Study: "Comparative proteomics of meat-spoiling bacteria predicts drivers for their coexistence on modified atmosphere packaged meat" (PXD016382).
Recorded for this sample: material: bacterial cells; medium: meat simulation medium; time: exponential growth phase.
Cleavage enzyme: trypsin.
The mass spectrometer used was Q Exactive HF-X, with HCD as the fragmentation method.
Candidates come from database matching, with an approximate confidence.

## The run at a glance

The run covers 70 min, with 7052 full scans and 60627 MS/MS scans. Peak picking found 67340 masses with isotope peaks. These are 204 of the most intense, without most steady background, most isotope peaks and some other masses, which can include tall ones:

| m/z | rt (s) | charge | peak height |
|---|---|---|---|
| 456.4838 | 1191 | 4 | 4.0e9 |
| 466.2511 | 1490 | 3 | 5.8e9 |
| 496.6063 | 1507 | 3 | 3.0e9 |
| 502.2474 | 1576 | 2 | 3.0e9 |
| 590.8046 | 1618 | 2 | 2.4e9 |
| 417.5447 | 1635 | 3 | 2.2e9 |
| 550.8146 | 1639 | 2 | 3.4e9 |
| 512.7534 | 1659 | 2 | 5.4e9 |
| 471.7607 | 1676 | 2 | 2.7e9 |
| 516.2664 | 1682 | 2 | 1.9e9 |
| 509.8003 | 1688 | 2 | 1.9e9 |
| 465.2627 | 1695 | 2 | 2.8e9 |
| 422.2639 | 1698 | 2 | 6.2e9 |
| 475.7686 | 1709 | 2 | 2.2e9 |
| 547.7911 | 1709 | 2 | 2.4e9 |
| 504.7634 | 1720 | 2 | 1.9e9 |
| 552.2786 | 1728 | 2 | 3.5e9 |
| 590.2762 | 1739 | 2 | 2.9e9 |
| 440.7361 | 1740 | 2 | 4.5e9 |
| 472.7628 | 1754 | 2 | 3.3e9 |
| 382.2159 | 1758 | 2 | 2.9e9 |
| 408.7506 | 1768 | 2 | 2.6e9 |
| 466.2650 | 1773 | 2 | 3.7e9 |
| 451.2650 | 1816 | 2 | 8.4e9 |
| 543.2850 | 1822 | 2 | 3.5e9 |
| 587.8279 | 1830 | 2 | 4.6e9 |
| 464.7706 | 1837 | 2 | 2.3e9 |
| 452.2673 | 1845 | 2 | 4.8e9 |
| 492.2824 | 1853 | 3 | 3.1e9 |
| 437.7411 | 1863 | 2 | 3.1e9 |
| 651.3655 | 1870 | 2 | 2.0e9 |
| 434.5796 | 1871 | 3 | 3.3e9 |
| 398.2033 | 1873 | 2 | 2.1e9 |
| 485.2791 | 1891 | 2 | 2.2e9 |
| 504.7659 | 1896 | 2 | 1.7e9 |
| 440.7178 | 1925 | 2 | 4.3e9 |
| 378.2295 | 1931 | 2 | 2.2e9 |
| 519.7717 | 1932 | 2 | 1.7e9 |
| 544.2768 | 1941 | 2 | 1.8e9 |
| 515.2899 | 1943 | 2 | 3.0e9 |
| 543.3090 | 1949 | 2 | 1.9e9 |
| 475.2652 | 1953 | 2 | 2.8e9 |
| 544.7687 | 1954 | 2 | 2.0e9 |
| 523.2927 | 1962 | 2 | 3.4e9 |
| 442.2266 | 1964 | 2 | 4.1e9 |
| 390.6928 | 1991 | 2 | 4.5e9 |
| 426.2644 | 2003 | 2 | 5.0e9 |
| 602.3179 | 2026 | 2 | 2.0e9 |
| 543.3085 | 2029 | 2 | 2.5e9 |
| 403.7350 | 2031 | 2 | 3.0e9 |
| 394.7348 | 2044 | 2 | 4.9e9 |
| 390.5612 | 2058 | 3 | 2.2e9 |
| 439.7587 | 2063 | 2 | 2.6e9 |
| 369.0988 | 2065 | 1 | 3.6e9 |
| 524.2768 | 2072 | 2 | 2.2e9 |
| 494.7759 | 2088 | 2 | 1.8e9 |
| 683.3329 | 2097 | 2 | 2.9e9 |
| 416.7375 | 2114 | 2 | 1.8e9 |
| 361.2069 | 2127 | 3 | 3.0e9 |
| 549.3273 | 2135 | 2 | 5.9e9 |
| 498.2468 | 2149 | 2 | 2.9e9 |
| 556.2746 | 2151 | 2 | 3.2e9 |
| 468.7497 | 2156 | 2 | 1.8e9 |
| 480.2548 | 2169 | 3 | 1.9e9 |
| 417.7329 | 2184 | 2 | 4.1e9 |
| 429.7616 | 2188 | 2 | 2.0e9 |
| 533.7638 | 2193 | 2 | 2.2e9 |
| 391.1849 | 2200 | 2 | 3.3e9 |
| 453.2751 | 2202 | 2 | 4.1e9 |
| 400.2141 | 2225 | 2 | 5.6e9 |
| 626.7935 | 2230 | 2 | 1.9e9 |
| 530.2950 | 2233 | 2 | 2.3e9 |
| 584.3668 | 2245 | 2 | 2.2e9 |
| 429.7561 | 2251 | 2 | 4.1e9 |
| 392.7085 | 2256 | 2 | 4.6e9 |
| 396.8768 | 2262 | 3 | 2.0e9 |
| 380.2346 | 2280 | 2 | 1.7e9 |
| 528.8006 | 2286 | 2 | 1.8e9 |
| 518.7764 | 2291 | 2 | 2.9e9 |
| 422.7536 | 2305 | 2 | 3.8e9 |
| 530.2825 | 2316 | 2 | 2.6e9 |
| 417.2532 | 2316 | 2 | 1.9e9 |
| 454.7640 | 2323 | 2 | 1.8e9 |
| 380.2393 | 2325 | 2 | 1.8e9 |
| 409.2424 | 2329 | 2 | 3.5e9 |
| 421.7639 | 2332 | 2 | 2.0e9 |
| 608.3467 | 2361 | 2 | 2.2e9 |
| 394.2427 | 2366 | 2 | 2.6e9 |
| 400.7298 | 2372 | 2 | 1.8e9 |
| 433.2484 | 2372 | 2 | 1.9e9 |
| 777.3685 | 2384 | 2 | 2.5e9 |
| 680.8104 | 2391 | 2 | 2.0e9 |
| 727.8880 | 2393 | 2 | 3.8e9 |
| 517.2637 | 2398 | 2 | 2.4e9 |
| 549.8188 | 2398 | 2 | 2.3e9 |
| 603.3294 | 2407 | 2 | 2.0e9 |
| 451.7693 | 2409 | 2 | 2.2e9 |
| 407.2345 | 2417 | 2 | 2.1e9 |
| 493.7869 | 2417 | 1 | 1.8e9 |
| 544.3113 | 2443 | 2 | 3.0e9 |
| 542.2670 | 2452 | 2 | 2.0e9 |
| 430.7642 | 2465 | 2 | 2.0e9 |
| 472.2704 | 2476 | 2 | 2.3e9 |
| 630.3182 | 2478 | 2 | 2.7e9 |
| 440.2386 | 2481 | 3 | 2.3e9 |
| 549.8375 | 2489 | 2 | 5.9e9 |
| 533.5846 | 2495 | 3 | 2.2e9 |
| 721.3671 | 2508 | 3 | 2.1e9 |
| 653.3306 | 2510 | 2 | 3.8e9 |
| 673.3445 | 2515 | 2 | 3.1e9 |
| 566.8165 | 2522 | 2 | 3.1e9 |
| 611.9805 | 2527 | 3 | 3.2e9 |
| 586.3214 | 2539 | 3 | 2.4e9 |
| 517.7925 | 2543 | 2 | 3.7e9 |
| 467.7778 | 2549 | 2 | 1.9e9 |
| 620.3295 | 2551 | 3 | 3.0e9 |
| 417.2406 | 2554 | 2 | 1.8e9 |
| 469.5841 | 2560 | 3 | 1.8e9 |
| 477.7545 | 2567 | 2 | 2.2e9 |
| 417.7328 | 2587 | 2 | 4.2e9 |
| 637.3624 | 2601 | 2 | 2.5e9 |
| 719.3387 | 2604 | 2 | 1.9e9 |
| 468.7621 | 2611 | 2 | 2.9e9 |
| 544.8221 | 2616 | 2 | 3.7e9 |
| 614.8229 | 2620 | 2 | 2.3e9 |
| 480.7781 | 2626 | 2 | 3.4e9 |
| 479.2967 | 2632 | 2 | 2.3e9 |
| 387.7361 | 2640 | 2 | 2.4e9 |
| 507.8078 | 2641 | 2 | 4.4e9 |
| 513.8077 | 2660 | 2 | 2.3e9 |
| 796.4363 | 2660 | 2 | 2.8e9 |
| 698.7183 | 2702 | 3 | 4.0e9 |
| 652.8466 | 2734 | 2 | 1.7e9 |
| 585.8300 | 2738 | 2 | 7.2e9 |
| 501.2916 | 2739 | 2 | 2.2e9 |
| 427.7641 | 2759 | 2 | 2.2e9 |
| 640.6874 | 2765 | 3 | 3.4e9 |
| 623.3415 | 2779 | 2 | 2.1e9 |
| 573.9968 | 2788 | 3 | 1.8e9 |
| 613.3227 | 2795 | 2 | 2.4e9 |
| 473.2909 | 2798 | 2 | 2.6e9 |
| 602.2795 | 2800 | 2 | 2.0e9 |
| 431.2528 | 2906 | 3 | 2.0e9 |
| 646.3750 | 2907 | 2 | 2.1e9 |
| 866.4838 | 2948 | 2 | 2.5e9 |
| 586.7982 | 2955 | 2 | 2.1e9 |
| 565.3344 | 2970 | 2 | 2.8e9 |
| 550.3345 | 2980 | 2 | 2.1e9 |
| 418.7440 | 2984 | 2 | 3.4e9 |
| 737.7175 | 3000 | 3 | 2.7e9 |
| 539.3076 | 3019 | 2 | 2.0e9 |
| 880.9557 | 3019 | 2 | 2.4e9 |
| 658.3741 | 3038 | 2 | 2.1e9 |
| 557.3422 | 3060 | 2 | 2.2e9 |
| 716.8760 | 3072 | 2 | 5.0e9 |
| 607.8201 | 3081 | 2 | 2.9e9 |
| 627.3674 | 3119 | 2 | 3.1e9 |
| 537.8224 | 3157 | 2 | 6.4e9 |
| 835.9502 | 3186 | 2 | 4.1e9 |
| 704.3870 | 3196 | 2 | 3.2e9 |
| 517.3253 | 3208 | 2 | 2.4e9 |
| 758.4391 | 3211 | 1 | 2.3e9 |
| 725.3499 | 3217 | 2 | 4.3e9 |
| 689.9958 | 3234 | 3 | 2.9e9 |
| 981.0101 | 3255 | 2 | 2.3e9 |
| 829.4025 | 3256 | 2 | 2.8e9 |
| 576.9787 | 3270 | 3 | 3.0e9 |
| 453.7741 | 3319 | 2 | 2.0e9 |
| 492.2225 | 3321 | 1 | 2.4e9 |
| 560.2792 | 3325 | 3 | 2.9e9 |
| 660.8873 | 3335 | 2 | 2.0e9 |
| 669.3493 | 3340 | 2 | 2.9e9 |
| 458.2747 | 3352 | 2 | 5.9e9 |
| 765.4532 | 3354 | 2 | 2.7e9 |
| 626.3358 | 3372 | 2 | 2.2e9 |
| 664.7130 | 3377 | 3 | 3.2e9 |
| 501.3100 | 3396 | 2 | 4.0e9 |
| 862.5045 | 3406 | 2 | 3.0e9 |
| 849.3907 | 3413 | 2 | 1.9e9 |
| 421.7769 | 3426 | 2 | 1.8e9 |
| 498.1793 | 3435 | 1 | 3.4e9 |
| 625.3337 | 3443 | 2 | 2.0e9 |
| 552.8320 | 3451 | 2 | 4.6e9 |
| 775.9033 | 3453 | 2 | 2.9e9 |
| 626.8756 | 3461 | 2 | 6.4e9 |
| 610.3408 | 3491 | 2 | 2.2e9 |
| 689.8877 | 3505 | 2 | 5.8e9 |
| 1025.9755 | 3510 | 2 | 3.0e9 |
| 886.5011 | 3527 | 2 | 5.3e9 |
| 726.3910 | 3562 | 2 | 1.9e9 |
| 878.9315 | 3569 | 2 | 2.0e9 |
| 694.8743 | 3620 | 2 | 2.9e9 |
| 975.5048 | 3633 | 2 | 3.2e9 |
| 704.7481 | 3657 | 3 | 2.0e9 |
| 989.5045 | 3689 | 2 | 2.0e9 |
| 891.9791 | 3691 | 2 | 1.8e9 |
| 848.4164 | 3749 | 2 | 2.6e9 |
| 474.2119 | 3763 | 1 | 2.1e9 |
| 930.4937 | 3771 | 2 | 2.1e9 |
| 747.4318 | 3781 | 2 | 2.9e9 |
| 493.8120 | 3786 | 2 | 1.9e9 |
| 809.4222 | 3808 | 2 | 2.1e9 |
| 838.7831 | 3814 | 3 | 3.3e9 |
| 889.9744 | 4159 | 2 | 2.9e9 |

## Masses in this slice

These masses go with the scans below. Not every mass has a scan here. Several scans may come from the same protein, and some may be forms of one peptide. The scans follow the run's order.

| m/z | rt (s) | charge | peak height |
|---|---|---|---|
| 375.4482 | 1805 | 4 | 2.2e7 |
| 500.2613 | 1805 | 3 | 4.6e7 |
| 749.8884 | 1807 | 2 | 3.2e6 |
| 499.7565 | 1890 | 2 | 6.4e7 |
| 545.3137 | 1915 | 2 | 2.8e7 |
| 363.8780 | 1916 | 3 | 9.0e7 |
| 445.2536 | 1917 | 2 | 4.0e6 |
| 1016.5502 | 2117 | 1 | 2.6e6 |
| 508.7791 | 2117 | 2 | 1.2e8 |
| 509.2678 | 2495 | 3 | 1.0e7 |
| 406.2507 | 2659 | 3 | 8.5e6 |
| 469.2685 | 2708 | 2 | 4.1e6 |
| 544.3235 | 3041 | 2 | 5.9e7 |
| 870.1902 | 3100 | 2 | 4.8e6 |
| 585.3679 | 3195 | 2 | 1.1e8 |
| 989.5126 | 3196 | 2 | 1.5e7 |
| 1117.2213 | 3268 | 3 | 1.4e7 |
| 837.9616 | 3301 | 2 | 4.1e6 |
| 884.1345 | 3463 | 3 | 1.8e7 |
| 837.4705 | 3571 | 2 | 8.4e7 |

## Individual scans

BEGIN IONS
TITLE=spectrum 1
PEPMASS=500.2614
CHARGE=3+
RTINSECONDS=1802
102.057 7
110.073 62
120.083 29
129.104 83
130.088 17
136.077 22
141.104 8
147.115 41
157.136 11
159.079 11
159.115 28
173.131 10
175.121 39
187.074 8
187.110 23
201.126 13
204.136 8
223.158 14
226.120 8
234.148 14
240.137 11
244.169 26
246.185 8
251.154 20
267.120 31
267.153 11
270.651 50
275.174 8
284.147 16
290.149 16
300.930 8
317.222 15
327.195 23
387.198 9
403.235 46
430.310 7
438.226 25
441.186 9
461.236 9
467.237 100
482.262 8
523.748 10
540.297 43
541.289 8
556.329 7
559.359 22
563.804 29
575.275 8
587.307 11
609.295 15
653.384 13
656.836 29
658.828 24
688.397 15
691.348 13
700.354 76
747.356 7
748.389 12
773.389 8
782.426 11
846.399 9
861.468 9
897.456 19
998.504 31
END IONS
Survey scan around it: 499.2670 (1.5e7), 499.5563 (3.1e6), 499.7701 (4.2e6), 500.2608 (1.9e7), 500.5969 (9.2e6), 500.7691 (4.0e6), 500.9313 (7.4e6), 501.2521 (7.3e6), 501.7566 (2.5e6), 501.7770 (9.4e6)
Marked peaks: 175.12 y1, 290.15 y2, 403.24 y3, 540.30 y4, 270.65 y4++, 653.38 y5, 327.20 y5++, 782.43 y6, 897.46 y7, 998.50 y8, 563.80 y9++, 656.84 y11++, 438.23 y11+++, 700.35 y12++, 467.24 y12+++, 187.11 b2, 846.40 b8, 691.35 y12-H2O++, 226.12 b3-H2O, 159.12 a2, 159.08 internal GE-CO, 187.07 internal GE, 223.16 internal LH-CO, 251.15 internal LH, 102.06 imm(E), 110.07 imm(H)
Putative peptide: VSGEKTDELHIDR [99%]

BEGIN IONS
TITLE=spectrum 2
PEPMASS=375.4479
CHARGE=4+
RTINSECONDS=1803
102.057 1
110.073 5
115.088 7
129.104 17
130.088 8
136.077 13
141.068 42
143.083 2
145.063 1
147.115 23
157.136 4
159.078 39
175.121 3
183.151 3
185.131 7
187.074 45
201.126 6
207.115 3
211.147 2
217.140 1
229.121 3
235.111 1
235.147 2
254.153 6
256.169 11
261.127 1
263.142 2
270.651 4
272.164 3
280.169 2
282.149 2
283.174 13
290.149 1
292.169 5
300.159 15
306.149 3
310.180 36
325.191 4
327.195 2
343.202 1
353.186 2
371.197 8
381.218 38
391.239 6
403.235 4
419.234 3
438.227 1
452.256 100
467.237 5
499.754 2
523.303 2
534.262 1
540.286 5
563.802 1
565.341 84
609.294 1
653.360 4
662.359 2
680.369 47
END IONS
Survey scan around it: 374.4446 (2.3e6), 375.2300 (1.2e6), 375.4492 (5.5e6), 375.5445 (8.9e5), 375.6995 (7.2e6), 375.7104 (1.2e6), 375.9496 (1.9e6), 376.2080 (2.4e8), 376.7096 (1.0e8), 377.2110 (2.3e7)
Same neutral mass as scan 1, in a different charge state and at about the same time. The peaks in common include scan 1's y1, y2, y3, y4++, y5++, y9++, y11+++ and y12+++.
Marked peaks: 175.12 y1, 290.15 y2, 403.24 y3, 270.65 y4++, 327.20 y5++, 499.75 y8++, 563.80 y9++, 438.23 y11+++, 467.24 y12+++, 102.06 imm(E), 110.07 imm(H)
Putative peptide: VSGEKTDELHIDR [90%]
Probable second peptide in the scan: ADIAAYK/2 at m/z 376.21, with 147.12 y1, 187.07 b2, 300.16 b3, 310.18 y2, 371.20 b4, 381.22 y3, 452.26 y4, 565.34 y5, 680.37 y6

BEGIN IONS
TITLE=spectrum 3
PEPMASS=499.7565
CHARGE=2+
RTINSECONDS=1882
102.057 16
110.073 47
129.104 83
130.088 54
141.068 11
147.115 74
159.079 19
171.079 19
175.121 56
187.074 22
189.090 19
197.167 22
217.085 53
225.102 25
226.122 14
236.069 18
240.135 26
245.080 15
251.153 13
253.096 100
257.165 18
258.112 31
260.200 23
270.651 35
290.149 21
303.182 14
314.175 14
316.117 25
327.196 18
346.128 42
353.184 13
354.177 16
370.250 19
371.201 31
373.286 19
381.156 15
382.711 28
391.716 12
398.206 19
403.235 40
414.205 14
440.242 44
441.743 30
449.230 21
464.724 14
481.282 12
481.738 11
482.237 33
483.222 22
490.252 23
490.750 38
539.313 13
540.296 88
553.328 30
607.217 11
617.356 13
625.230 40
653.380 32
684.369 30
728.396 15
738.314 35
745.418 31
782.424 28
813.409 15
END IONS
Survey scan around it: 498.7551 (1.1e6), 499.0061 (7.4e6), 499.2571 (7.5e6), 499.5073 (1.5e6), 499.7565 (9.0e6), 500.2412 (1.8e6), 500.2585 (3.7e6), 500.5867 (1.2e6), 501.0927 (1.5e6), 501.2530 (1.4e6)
Against scan 1, this peptide measures about 500.26 Da lighter. Recurring here: that scan's y1, y2, y3, y4, y4++, y5, y5++ and y6. Moved by the same mass: that scan's b8 to 346.13 (b3 here).
Marked peaks: 175.12 y1, 290.15 y2, 403.24 y3, 540.30 y4, 270.65 y4++, 653.38 y5, 327.20 y5++, 782.42 y6, 391.72 y6++, 449.23 y7++, 217.09 b2, 346.13 b3, 382.71 y6-H2O++, 189.09 a2, 490.75 precursor-H2O++, 102.06 imm(E), 110.07 imm(H)
Putative peptide: TDELHIDR [99%]

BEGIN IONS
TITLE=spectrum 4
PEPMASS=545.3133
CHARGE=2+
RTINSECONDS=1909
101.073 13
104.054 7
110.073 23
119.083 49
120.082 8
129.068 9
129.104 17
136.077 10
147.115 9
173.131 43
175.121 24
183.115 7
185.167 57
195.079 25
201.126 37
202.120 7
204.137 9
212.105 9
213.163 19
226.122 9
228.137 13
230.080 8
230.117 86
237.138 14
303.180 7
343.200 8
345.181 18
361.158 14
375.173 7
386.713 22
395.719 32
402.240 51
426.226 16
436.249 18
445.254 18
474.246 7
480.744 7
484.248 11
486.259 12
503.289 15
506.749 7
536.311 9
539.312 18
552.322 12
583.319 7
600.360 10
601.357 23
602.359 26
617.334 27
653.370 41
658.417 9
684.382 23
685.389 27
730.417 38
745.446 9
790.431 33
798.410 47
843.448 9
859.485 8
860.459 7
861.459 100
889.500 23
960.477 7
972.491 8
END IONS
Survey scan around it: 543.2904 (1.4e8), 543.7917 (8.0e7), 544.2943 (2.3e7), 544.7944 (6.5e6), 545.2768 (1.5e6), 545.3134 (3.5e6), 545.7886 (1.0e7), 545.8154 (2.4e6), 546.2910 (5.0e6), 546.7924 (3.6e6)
Marked peaks: 175.12 y1, 552.32 y4, 653.37 y5, 790.43 y6, 395.72 y6++, 889.50 y7, 445.25 y7++, 201.13 b2, 386.71 y6-H2O++, 436.25 y7-H2O++, 183.12 b2-H2O, 173.13 a2, 536.31 precursor-H2O++, 110.07 imm(H), 136.08 imm(Y)
Putative peptide: TVVHTITYR [99%]
Probable second peptide in the scan: TQMLNTPTGK/2 at m/z 545.79, with 147.12 y1, 204.14 y2, 230.12 b2, 361.16 b3, 402.24 y4, 474.25 b4, 503.29 y5, 617.33 y6, 730.42 y7, 861.46 y8

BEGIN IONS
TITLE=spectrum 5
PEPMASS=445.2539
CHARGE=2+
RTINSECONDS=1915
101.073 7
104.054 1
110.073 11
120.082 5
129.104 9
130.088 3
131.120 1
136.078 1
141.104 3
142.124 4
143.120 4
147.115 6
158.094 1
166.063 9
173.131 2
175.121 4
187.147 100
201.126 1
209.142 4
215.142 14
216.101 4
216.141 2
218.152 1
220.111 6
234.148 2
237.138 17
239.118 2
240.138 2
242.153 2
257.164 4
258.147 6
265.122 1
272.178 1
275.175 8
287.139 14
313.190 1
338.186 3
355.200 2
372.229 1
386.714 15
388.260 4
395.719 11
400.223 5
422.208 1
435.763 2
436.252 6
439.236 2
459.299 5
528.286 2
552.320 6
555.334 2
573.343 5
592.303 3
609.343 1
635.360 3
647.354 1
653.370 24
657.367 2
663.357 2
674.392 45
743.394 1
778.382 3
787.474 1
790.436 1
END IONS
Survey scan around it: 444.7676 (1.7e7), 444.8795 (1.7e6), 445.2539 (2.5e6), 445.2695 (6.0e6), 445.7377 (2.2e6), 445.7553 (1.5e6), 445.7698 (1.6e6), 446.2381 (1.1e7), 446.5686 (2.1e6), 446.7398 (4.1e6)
Compared with scan 4, this peptide measures about 200.12 Da lighter. Shared peaks include that scan's y1, y5, y6 and y6++.
Marked peaks: 175.12 y1, 439.24 y3, 653.37 y5, 790.44 y6, 395.72 y6++, 237.14 b2, 338.19 b3, 552.32 b5, 158.09 y1-NH3, 422.21 y3-NH3, 635.36 y5-H2O, 386.71 y6-H2O++, 209.14 a2, 436.25 precursor-H2O++, 110.07 imm(H), 136.08 imm(Y)
Putative peptide: VHTITYR [99%]

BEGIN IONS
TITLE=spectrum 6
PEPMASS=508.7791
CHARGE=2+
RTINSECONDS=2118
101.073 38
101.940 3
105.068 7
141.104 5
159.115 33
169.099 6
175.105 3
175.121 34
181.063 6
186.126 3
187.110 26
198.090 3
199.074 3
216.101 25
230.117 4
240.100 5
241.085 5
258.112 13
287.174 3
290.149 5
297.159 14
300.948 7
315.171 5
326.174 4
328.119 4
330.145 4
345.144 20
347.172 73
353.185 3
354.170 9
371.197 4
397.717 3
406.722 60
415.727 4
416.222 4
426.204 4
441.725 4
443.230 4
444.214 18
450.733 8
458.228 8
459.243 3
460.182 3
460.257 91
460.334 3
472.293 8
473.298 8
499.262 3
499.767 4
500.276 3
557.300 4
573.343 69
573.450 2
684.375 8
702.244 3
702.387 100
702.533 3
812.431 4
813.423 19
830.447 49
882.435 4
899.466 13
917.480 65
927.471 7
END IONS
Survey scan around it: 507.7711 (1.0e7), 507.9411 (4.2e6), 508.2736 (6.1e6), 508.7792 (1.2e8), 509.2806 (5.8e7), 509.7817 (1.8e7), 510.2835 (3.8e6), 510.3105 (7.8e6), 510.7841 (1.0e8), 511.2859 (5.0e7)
Marked peaks: 175.12 y1, 290.15 y2, 347.17 y3, 460.26 y4, 573.34 y5, 287.17 y5++, 702.39 y6, 830.45 y7, 415.73 y7++, 917.48 y8, 459.24 y8++, 187.11 b2, 315.17 b3, 444.21 b4, 557.30 b5, 330.15 y3-NH3, 443.23 y4-NH3, 684.38 y6-H2O, 812.43 y7-H2O, 813.42 y7-NH3, 406.72 y7-H2O++, 899.47 y8-H2O, 450.73 y8-NH3++, 169.10 b2-H2O, 297.16 b3-H2O, 426.20 b4-H2O, 159.12 a2, 416.22 a4, 198.09 internal SQ-H2O, 216.10 internal SQ, 230.12 internal QE-CO, 240.10 internal QE-H2O, 258.11 internal QE, 345.14 internal SQE, 353.19 internal QEI-H2O, 371.20 internal QEI, 458.23 internal SQEI, 101.07 imm(Q)
Putative peptide: VSQEILGDR [99%]

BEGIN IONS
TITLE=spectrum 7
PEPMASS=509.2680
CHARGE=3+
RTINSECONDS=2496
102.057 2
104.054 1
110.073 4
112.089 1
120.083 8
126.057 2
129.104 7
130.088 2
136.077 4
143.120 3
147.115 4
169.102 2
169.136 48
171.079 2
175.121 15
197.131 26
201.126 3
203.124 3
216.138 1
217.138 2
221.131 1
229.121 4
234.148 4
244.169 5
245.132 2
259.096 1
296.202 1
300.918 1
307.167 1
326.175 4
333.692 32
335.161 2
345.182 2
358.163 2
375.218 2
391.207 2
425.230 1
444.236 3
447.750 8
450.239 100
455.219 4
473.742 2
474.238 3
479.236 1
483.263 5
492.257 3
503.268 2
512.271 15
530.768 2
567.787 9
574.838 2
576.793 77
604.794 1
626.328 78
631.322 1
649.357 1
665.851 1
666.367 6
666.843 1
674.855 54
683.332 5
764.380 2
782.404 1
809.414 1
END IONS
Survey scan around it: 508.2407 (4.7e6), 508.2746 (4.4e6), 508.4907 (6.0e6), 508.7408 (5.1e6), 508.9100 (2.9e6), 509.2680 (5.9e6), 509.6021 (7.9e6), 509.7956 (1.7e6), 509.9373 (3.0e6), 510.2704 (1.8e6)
Marked peaks: no ion series assigned
Putative peptide: unidentified

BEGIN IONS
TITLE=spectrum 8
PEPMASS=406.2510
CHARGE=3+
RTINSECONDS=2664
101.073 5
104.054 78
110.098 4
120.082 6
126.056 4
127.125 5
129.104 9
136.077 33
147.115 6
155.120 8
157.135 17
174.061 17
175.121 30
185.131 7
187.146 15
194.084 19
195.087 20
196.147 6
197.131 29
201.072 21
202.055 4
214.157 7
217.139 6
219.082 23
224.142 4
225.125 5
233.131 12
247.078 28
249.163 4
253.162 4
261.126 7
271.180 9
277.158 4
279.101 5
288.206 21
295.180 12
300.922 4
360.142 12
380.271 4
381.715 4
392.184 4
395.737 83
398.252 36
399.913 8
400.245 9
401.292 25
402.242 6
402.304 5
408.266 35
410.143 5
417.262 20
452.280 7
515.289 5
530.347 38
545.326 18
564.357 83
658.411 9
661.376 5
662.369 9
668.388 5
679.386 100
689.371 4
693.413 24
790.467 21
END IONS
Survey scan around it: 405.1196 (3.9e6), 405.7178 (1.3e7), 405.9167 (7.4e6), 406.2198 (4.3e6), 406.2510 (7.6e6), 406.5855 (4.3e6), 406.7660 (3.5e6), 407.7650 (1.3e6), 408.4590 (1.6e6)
Marked peaks: 147.12 y1, 417.26 y3, 530.35 y4, 693.41 y5, 790.47 y6, 395.74 y6++, 452.28 y7++, 129.10 y1-H2O, 224.14 b2-H2O, 225.13 b2-NH3, 295.18 b3-H2O, 408.27 b4-H2O, 668.39 b6-H2O, 101.07 a1, 214.16 a2, 399.91 precursor-H2O+++, 400.25 precursor-NH3+++, 136.08 imm(Y)
Putative peptide: QLALPYINRK isolated at M+1 [99%]

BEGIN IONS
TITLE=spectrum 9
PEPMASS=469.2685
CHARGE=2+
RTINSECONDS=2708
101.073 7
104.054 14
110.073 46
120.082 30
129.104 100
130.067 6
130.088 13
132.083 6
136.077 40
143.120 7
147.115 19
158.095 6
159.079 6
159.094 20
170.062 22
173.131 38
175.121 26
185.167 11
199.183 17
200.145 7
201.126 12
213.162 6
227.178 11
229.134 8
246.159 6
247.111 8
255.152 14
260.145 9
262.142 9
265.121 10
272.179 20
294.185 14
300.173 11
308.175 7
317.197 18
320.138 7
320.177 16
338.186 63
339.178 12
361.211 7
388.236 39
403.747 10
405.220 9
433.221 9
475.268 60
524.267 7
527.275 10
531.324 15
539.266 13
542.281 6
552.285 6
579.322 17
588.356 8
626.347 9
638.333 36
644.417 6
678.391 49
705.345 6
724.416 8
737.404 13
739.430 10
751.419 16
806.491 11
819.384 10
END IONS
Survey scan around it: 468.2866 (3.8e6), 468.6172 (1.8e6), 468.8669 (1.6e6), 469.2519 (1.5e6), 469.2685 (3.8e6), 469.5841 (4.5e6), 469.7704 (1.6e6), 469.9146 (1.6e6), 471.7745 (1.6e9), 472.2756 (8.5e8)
Marked peaks: 147.12 y1, 294.19 y2, 579.32 y5, 678.39 y6, 806.49 y7, 403.75 y7++, 260.15 b2, 129.10 y1-H2O, 130.09 y1-NH3, 626.35 b6-H2O, 104.05 imm(M), 120.08 imm(F)
Putative peptide: MKVGDLFK [80%]
Probable second peptide in the scan: GIHSFYNLSAAAR/3 at m/z 469.58, with 175.12 y1, 246.16 y2, 308.18 b3, 317.20 y3, 388.24 y4, 475.27 y5, 542.28 b5, 588.36 y6, 705.35 b6, 819.38 b7

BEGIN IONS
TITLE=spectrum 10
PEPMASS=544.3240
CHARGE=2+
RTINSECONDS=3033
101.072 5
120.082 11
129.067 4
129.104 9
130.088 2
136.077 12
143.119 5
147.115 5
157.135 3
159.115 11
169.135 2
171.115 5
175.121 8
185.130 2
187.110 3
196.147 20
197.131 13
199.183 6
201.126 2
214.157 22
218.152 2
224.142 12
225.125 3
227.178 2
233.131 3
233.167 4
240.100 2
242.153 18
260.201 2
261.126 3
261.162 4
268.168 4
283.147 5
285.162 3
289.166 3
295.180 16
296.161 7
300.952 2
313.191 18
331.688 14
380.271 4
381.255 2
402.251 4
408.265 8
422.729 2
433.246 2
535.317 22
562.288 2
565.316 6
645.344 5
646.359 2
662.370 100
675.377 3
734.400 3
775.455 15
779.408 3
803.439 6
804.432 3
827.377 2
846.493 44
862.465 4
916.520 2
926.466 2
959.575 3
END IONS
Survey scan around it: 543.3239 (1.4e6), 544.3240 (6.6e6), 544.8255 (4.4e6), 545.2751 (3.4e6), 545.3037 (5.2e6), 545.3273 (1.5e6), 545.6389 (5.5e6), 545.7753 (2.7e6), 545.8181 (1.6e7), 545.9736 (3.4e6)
Marked peaks: 175.12 y1, 289.17 y2, 402.25 y3, 565.32 y4, 662.37 y5, 331.69 y5++, 775.46 y6, 846.49 y7, 959.58 y8, 242.15 b2, 313.19 b3, 645.34 y5-NH3, 224.14 b2-H2O, 225.13 b2-NH3, 295.18 b3-H2O, 296.16 b3-NH3, 408.27 b4-H2O, 101.07 a1, 214.16 a2, 535.32 precursor-H2O++, 157.14 internal LA-CO, 185.13 internal LA, 233.13 internal PY-CO, 261.13 internal PY, 136.08 imm(Y)
Putative peptide: QLALPYINR [99%]

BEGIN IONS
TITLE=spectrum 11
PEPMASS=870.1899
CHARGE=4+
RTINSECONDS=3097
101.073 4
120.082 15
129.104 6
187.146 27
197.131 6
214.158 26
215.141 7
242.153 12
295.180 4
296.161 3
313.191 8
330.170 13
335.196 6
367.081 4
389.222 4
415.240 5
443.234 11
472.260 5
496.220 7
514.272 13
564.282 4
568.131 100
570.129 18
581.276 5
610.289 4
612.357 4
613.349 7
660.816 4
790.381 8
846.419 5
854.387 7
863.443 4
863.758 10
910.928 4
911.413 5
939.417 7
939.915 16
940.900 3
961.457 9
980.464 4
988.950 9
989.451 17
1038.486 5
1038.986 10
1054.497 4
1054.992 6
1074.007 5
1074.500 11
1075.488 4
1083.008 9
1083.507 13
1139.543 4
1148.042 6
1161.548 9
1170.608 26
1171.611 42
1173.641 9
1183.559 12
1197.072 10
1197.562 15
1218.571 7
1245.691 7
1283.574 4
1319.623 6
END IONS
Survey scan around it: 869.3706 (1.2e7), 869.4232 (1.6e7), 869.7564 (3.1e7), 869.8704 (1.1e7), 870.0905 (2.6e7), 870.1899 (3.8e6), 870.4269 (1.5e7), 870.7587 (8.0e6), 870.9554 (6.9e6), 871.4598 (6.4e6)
Marked peaks: no ion series assigned
Putative peptide: no peptide assigned

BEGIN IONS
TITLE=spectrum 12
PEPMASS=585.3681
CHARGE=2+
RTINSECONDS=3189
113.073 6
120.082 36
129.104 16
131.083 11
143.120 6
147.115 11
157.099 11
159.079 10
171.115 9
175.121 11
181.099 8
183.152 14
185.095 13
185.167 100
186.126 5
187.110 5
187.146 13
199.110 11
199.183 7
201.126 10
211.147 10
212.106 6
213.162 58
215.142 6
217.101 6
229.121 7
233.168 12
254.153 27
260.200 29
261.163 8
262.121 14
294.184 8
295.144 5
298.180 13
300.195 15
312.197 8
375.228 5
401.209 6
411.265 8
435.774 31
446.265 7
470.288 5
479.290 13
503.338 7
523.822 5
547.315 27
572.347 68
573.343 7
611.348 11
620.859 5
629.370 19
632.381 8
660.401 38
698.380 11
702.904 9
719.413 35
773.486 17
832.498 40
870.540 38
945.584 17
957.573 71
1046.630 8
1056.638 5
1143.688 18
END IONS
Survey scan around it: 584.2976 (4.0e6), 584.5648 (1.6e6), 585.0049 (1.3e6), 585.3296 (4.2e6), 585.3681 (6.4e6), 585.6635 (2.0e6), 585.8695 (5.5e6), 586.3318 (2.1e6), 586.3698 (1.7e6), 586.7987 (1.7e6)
Marked peaks: 147.12 y1, 260.20 y2, 375.23 y3, 446.27 y4, 547.32 y5, 660.40 y6, 773.49 y7, 870.54 y8, 435.77 y8++, 957.57 y9, 479.29 y9++, 1056.64 y10, 213.16 b2, 300.20 b3, 129.10 y1-H2O, 470.29 y9-H2O++, 185.17 a2, 157.10 internal SP-CO, 183.15 internal PI-CO, 185.10 internal SP, 187.11 internal VS, 187.15 internal LT-CO, 201.13 internal DL-CO, 211.15 internal PI, 215.14 internal LT, 229.12 internal DL, 298.18 internal SPI, 401.21 internal LTAD, 411.27 internal SPIL, 611.35 internal PILTAD
Putative peptide: LVSPILTADLK [99%]

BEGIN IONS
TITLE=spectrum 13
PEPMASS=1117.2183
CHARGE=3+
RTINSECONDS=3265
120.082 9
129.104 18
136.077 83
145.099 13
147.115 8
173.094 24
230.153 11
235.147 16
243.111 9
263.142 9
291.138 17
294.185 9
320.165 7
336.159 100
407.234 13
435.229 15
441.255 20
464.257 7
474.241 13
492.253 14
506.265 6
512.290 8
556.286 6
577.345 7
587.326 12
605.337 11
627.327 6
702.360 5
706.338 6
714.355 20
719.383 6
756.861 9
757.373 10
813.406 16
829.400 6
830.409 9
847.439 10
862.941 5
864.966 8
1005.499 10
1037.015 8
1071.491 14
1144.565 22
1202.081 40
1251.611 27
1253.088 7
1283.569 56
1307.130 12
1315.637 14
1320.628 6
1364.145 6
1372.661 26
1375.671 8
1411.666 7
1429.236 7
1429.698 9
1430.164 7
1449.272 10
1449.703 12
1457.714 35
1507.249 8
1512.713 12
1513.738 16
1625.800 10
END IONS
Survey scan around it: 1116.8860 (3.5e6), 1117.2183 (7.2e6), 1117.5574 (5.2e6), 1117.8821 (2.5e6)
Marked peaks: 147.12 y1, 294.19 y2, 441.26 y3, 556.29 y4, 627.33 y5, 714.36 y6, 1071.49 y9, 1283.57 y11, 1411.67 y12, 706.34 y12++, 1512.71 y13, 756.86 y13++, 1625.80 y14, 813.41 y14++, 862.94 y15++, 1037.02 y18++, 1144.57 y20++, 1202.08 y21++, 1251.61 y22++, 1315.64 y23++, 1372.66 y24++, 1457.71 y26++, 1507.25 y27++, 173.09 b2, 336.16 b3, 435.23 b4, 492.25 b5, 605.34 b6, 719.38 b7, 847.44 b8, 129.10 y1-H2O, 1307.13 y23-NH3++, 1364.15 y24-NH3++, 474.24 b5-H2O, 587.33 b6-H2O, 702.36 b7-NH3, 830.41 b8-NH3, 145.10 a2, 407.23 a4, 464.26 a5, 577.35 a6, 230.15 internal TK, 235.15 internal YV-CO, 243.11 internal NQ, 263.14 internal YV, 320.17 internal YVG, 120.08 imm(F), 136.08 imm(Y)
Putative peptide: TAYVGLNQVDSQNSFVITKPDNQDSADFFK isolated at M+1 [99%]

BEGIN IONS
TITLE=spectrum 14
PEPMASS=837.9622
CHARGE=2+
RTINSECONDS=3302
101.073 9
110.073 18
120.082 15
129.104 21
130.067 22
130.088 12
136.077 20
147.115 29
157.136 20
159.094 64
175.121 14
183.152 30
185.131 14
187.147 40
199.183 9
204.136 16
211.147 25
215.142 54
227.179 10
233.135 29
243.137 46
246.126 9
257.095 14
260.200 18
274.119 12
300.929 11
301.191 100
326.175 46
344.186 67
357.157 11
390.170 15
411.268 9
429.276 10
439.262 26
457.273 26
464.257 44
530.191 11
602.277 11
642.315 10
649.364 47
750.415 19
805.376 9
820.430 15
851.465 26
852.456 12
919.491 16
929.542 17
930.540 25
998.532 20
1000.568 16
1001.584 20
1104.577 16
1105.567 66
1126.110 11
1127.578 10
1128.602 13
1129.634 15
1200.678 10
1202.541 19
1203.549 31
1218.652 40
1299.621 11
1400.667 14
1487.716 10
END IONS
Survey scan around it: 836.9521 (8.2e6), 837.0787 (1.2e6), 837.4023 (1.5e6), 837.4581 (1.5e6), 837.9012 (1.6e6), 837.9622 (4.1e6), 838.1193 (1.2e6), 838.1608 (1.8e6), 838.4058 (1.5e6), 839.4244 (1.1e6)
Marked peaks: 147.12 y1, 204.14 y2, 301.19 y3, 464.26 y4, 820.43 y7, 1105.57 y10, 1218.65 y11, 243.14 b2, 344.19 b3, 457.27 b4, 129.10 y1-H2O, 130.09 y1-NH3, 326.18 b3-H2O, 439.26 b4-H2O, 215.14 a2, 429.28 a4, 199.18 internal LL-CO, 227.18 internal LL, 136.08 imm(Y)
Putative peptide: IETLLN[+0.9840]AVNEIYPGK [98%]

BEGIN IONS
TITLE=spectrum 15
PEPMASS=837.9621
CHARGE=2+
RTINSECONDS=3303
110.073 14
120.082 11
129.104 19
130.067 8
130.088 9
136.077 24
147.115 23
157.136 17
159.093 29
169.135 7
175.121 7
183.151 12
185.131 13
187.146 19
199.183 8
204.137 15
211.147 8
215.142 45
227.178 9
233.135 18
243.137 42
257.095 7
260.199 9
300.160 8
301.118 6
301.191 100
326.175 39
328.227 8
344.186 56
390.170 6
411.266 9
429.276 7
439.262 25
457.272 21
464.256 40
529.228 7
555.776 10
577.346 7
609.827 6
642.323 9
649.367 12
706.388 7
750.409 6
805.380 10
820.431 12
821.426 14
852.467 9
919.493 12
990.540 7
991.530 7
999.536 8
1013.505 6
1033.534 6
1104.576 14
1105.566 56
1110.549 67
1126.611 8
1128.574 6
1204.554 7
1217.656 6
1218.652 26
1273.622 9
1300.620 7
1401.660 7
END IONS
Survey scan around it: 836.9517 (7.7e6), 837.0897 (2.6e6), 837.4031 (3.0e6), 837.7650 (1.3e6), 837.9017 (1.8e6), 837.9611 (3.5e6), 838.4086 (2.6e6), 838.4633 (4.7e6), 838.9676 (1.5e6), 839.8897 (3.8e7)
The same precursor as scan 14 and at about the same time. Shared peaks include scan 14's b4, y1, y2, y3, y4, y7, y10 and y11.
Marked peaks: 147.12 y1, 204.14 y2, 301.19 y3, 464.26 y4, 577.35 y5, 706.39 y6, 820.43 y7, 919.49 y8, 990.54 y9, 1105.57 y10, 1218.65 y11, 609.83 y11++, 243.14 b2, 344.19 b3, 457.27 b4, 129.10 y1-H2O, 130.09 y1-NH3, 326.18 b3-H2O, 439.26 b4-H2O, 215.14 a2, 429.28 a4, 199.18 internal LL-CO, 227.18 internal LL, 300.16 internal LN[+0.9840]A, 328.23 internal TLL, 136.08 imm(Y)
Putative peptide: IETLLN[+0.9840]AVNEIYPGK [98%]

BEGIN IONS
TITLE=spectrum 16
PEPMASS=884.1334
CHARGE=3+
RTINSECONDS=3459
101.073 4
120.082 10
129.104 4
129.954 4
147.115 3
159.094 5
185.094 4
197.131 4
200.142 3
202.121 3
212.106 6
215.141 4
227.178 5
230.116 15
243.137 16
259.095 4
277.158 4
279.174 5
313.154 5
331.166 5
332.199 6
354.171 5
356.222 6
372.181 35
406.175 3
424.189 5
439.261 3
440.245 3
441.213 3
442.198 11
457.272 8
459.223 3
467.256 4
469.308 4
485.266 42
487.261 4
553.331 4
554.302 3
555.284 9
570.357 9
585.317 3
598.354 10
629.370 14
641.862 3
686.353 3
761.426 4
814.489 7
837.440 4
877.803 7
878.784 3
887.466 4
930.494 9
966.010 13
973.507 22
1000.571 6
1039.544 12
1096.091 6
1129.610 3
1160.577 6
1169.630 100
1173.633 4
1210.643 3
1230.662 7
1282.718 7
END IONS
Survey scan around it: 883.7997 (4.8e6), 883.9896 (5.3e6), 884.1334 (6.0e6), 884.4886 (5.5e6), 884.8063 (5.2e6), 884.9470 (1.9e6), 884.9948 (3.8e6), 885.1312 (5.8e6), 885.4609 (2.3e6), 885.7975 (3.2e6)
Marked peaks: 147.12 y1, 332.20 y3, 629.37 y6, 814.49 y8, 1000.57 y9, 1129.61 y10, 1230.66 y11, 837.44 y15++, 930.49 y17++, 966.01 y18++, 1039.54 y19++, 1096.09 y20++, 1210.64 y22++, 230.12 b2, 331.17 b3, 459.22 b4, 129.10 y1-H2O, 200.14 y2-H2O, 212.11 b2-H2O, 313.15 b3-H2O, 441.21 b4-H2O, 442.20 b4-NH3, 554.30 b5-H2O, 555.28 b5-NH3, 101.07 a1, 202.12 a2, 877.80 precursor-H2O+++, 120.08 imm(F), 159.09 imm(W)
Putative peptide: QTTQLFASVDNTLTEWGKPTVNAK isolated at M+1 [99%]

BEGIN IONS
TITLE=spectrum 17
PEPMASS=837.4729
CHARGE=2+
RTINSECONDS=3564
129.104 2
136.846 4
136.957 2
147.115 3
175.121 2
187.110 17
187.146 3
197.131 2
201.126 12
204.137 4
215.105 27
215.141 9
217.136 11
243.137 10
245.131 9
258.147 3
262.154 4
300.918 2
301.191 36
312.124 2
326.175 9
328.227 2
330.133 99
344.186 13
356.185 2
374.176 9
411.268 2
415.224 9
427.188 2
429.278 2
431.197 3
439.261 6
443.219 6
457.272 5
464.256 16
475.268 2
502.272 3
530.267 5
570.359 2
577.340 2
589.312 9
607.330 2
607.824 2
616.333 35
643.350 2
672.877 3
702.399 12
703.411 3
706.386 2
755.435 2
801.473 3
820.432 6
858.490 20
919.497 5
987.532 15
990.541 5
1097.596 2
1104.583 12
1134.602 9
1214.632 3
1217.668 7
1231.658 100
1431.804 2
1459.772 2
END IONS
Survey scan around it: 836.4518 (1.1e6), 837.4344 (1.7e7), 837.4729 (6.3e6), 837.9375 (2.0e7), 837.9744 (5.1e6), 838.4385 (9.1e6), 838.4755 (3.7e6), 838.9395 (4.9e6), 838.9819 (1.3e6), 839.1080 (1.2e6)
Compared with scan 15, the neutral mass is about 0.98 Da lighter. Shared peaks include scan 15's y2, y3, y4, y5, y6, y7, y8 and y9. Shifted by that mass: scan 15's y10 to 1104.58, y11 to 1217.67.
Marked peaks: 147.12 y1, 204.14 y2, 301.19 y3, 464.26 y4, 577.34 y5, 706.39 y6, 820.43 y7, 919.50 y8, 990.54 y9, 1104.58 y10, 1217.67 y11, 1431.80 y13, 243.14 b2, 344.19 b3, 457.27 b4, 570.36 b5, 755.44 b7, 1097.60 b10, 129.10 y1-H2O, 187.11 y2-NH3, 326.18 b3-H2O, 439.26 b4-H2O, 215.14 a2, 429.28 a4, 328.23 internal TLL
Putative peptide: IETLLNAVNEIYPGK [99%]
Probable second peptide in the scan: DVDIPFEGVINNVSR/2 at m/z 837.44, with 175.12 y1, 215.11 b2, 262.15 y2, 330.13 b3, 443.22 b4, 475.27 y4, 589.31 y5, 702.40 y6, 801.47 y7, 858.49 y8, 987.53 y9, 1134.60 y10, 1231.66 y11, 1459.77 y13

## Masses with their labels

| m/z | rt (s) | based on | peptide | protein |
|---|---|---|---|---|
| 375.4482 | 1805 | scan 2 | VSGEKTDELHIDR | Nitrate ABC transporter ATPase (A0AB35FXN2) |
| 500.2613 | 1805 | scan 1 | VSGEKTDELHIDR | Nitrate ABC transporter ATPase (A0AB35FXN2) |
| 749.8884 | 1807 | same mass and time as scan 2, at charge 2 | VSGEKTDELHIDR | Nitrate ABC transporter ATPase (A0AB35FXN2) |
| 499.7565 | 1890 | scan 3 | TDELHIDR | Nitrate ABC transporter ATPase (A0AB35FXN2) |
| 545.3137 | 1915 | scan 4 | TVVHTITYR | a variant or close relative of Nitrate ABC transporter ATPase (A0AB35FXN2) |
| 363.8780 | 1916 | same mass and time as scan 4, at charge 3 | TVVHTITYR | a variant or close relative of Nitrate ABC transporter ATPase (A0AB35FXN2) |
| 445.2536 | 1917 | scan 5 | VHTITYR | Nitrate ABC transporter ATPase (A0AB35FXN2) |
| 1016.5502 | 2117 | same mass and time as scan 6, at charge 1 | VSQEILGDR | Nitrate ABC transporter ATPase (A0AB35FXN2) |
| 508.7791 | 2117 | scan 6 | VSQEILGDR | Nitrate ABC transporter ATPase (A0AB35FXN2) |
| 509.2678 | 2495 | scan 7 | unknown | - |
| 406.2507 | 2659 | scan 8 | QLALPYINRK isolated at M+1 | Nitrate ABC transporter ATPase (A0AB35FXN2) |
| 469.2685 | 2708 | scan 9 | MKVGDLFK (uncertain) | Nitrate ABC transporter ATPase (A0AB35FXN2), if the peptide is right |
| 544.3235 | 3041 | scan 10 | QLALPYINR | Nitrate ABC transporter ATPase (A0AB35FXN2) |
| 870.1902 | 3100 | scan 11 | unknown | - |
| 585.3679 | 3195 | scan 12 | LVSPILTADLK | Nitrate ABC transporter ATPase (A0AB35FXN2) |
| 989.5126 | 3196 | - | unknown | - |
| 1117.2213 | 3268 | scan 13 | TAYVGLNQVDSQNSFVITKPDNQDSADFFK isolated at M+1 | Nitrate ABC transporter ATPase (A0AB35FXN2) |
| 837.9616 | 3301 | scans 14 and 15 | IETLLN[+0.9840]AVNEIYPGK | Nitrate ABC transporter ATPase (A0AB35FXN2) |
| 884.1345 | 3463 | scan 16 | QTTQLFASVDNTLTEWGKPTVNAK isolated at M+1 | Nitrate ABC transporter ATPase (A0AB35FXN2) |
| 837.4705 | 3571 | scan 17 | IETLLNAVNEIYPGK | Nitrate ABC transporter ATPase (A0AB35FXN2) |

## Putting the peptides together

- Scans 1, 2, 3, 4, 5, 6, 8, 10, 12, 13, 14, 15, 16 and 17: 11 peptides of Nitrate ABC transporter ATPase (KII88_02730, A0AB35FXN2) or of its close relatives. Scan 9 may belong here too.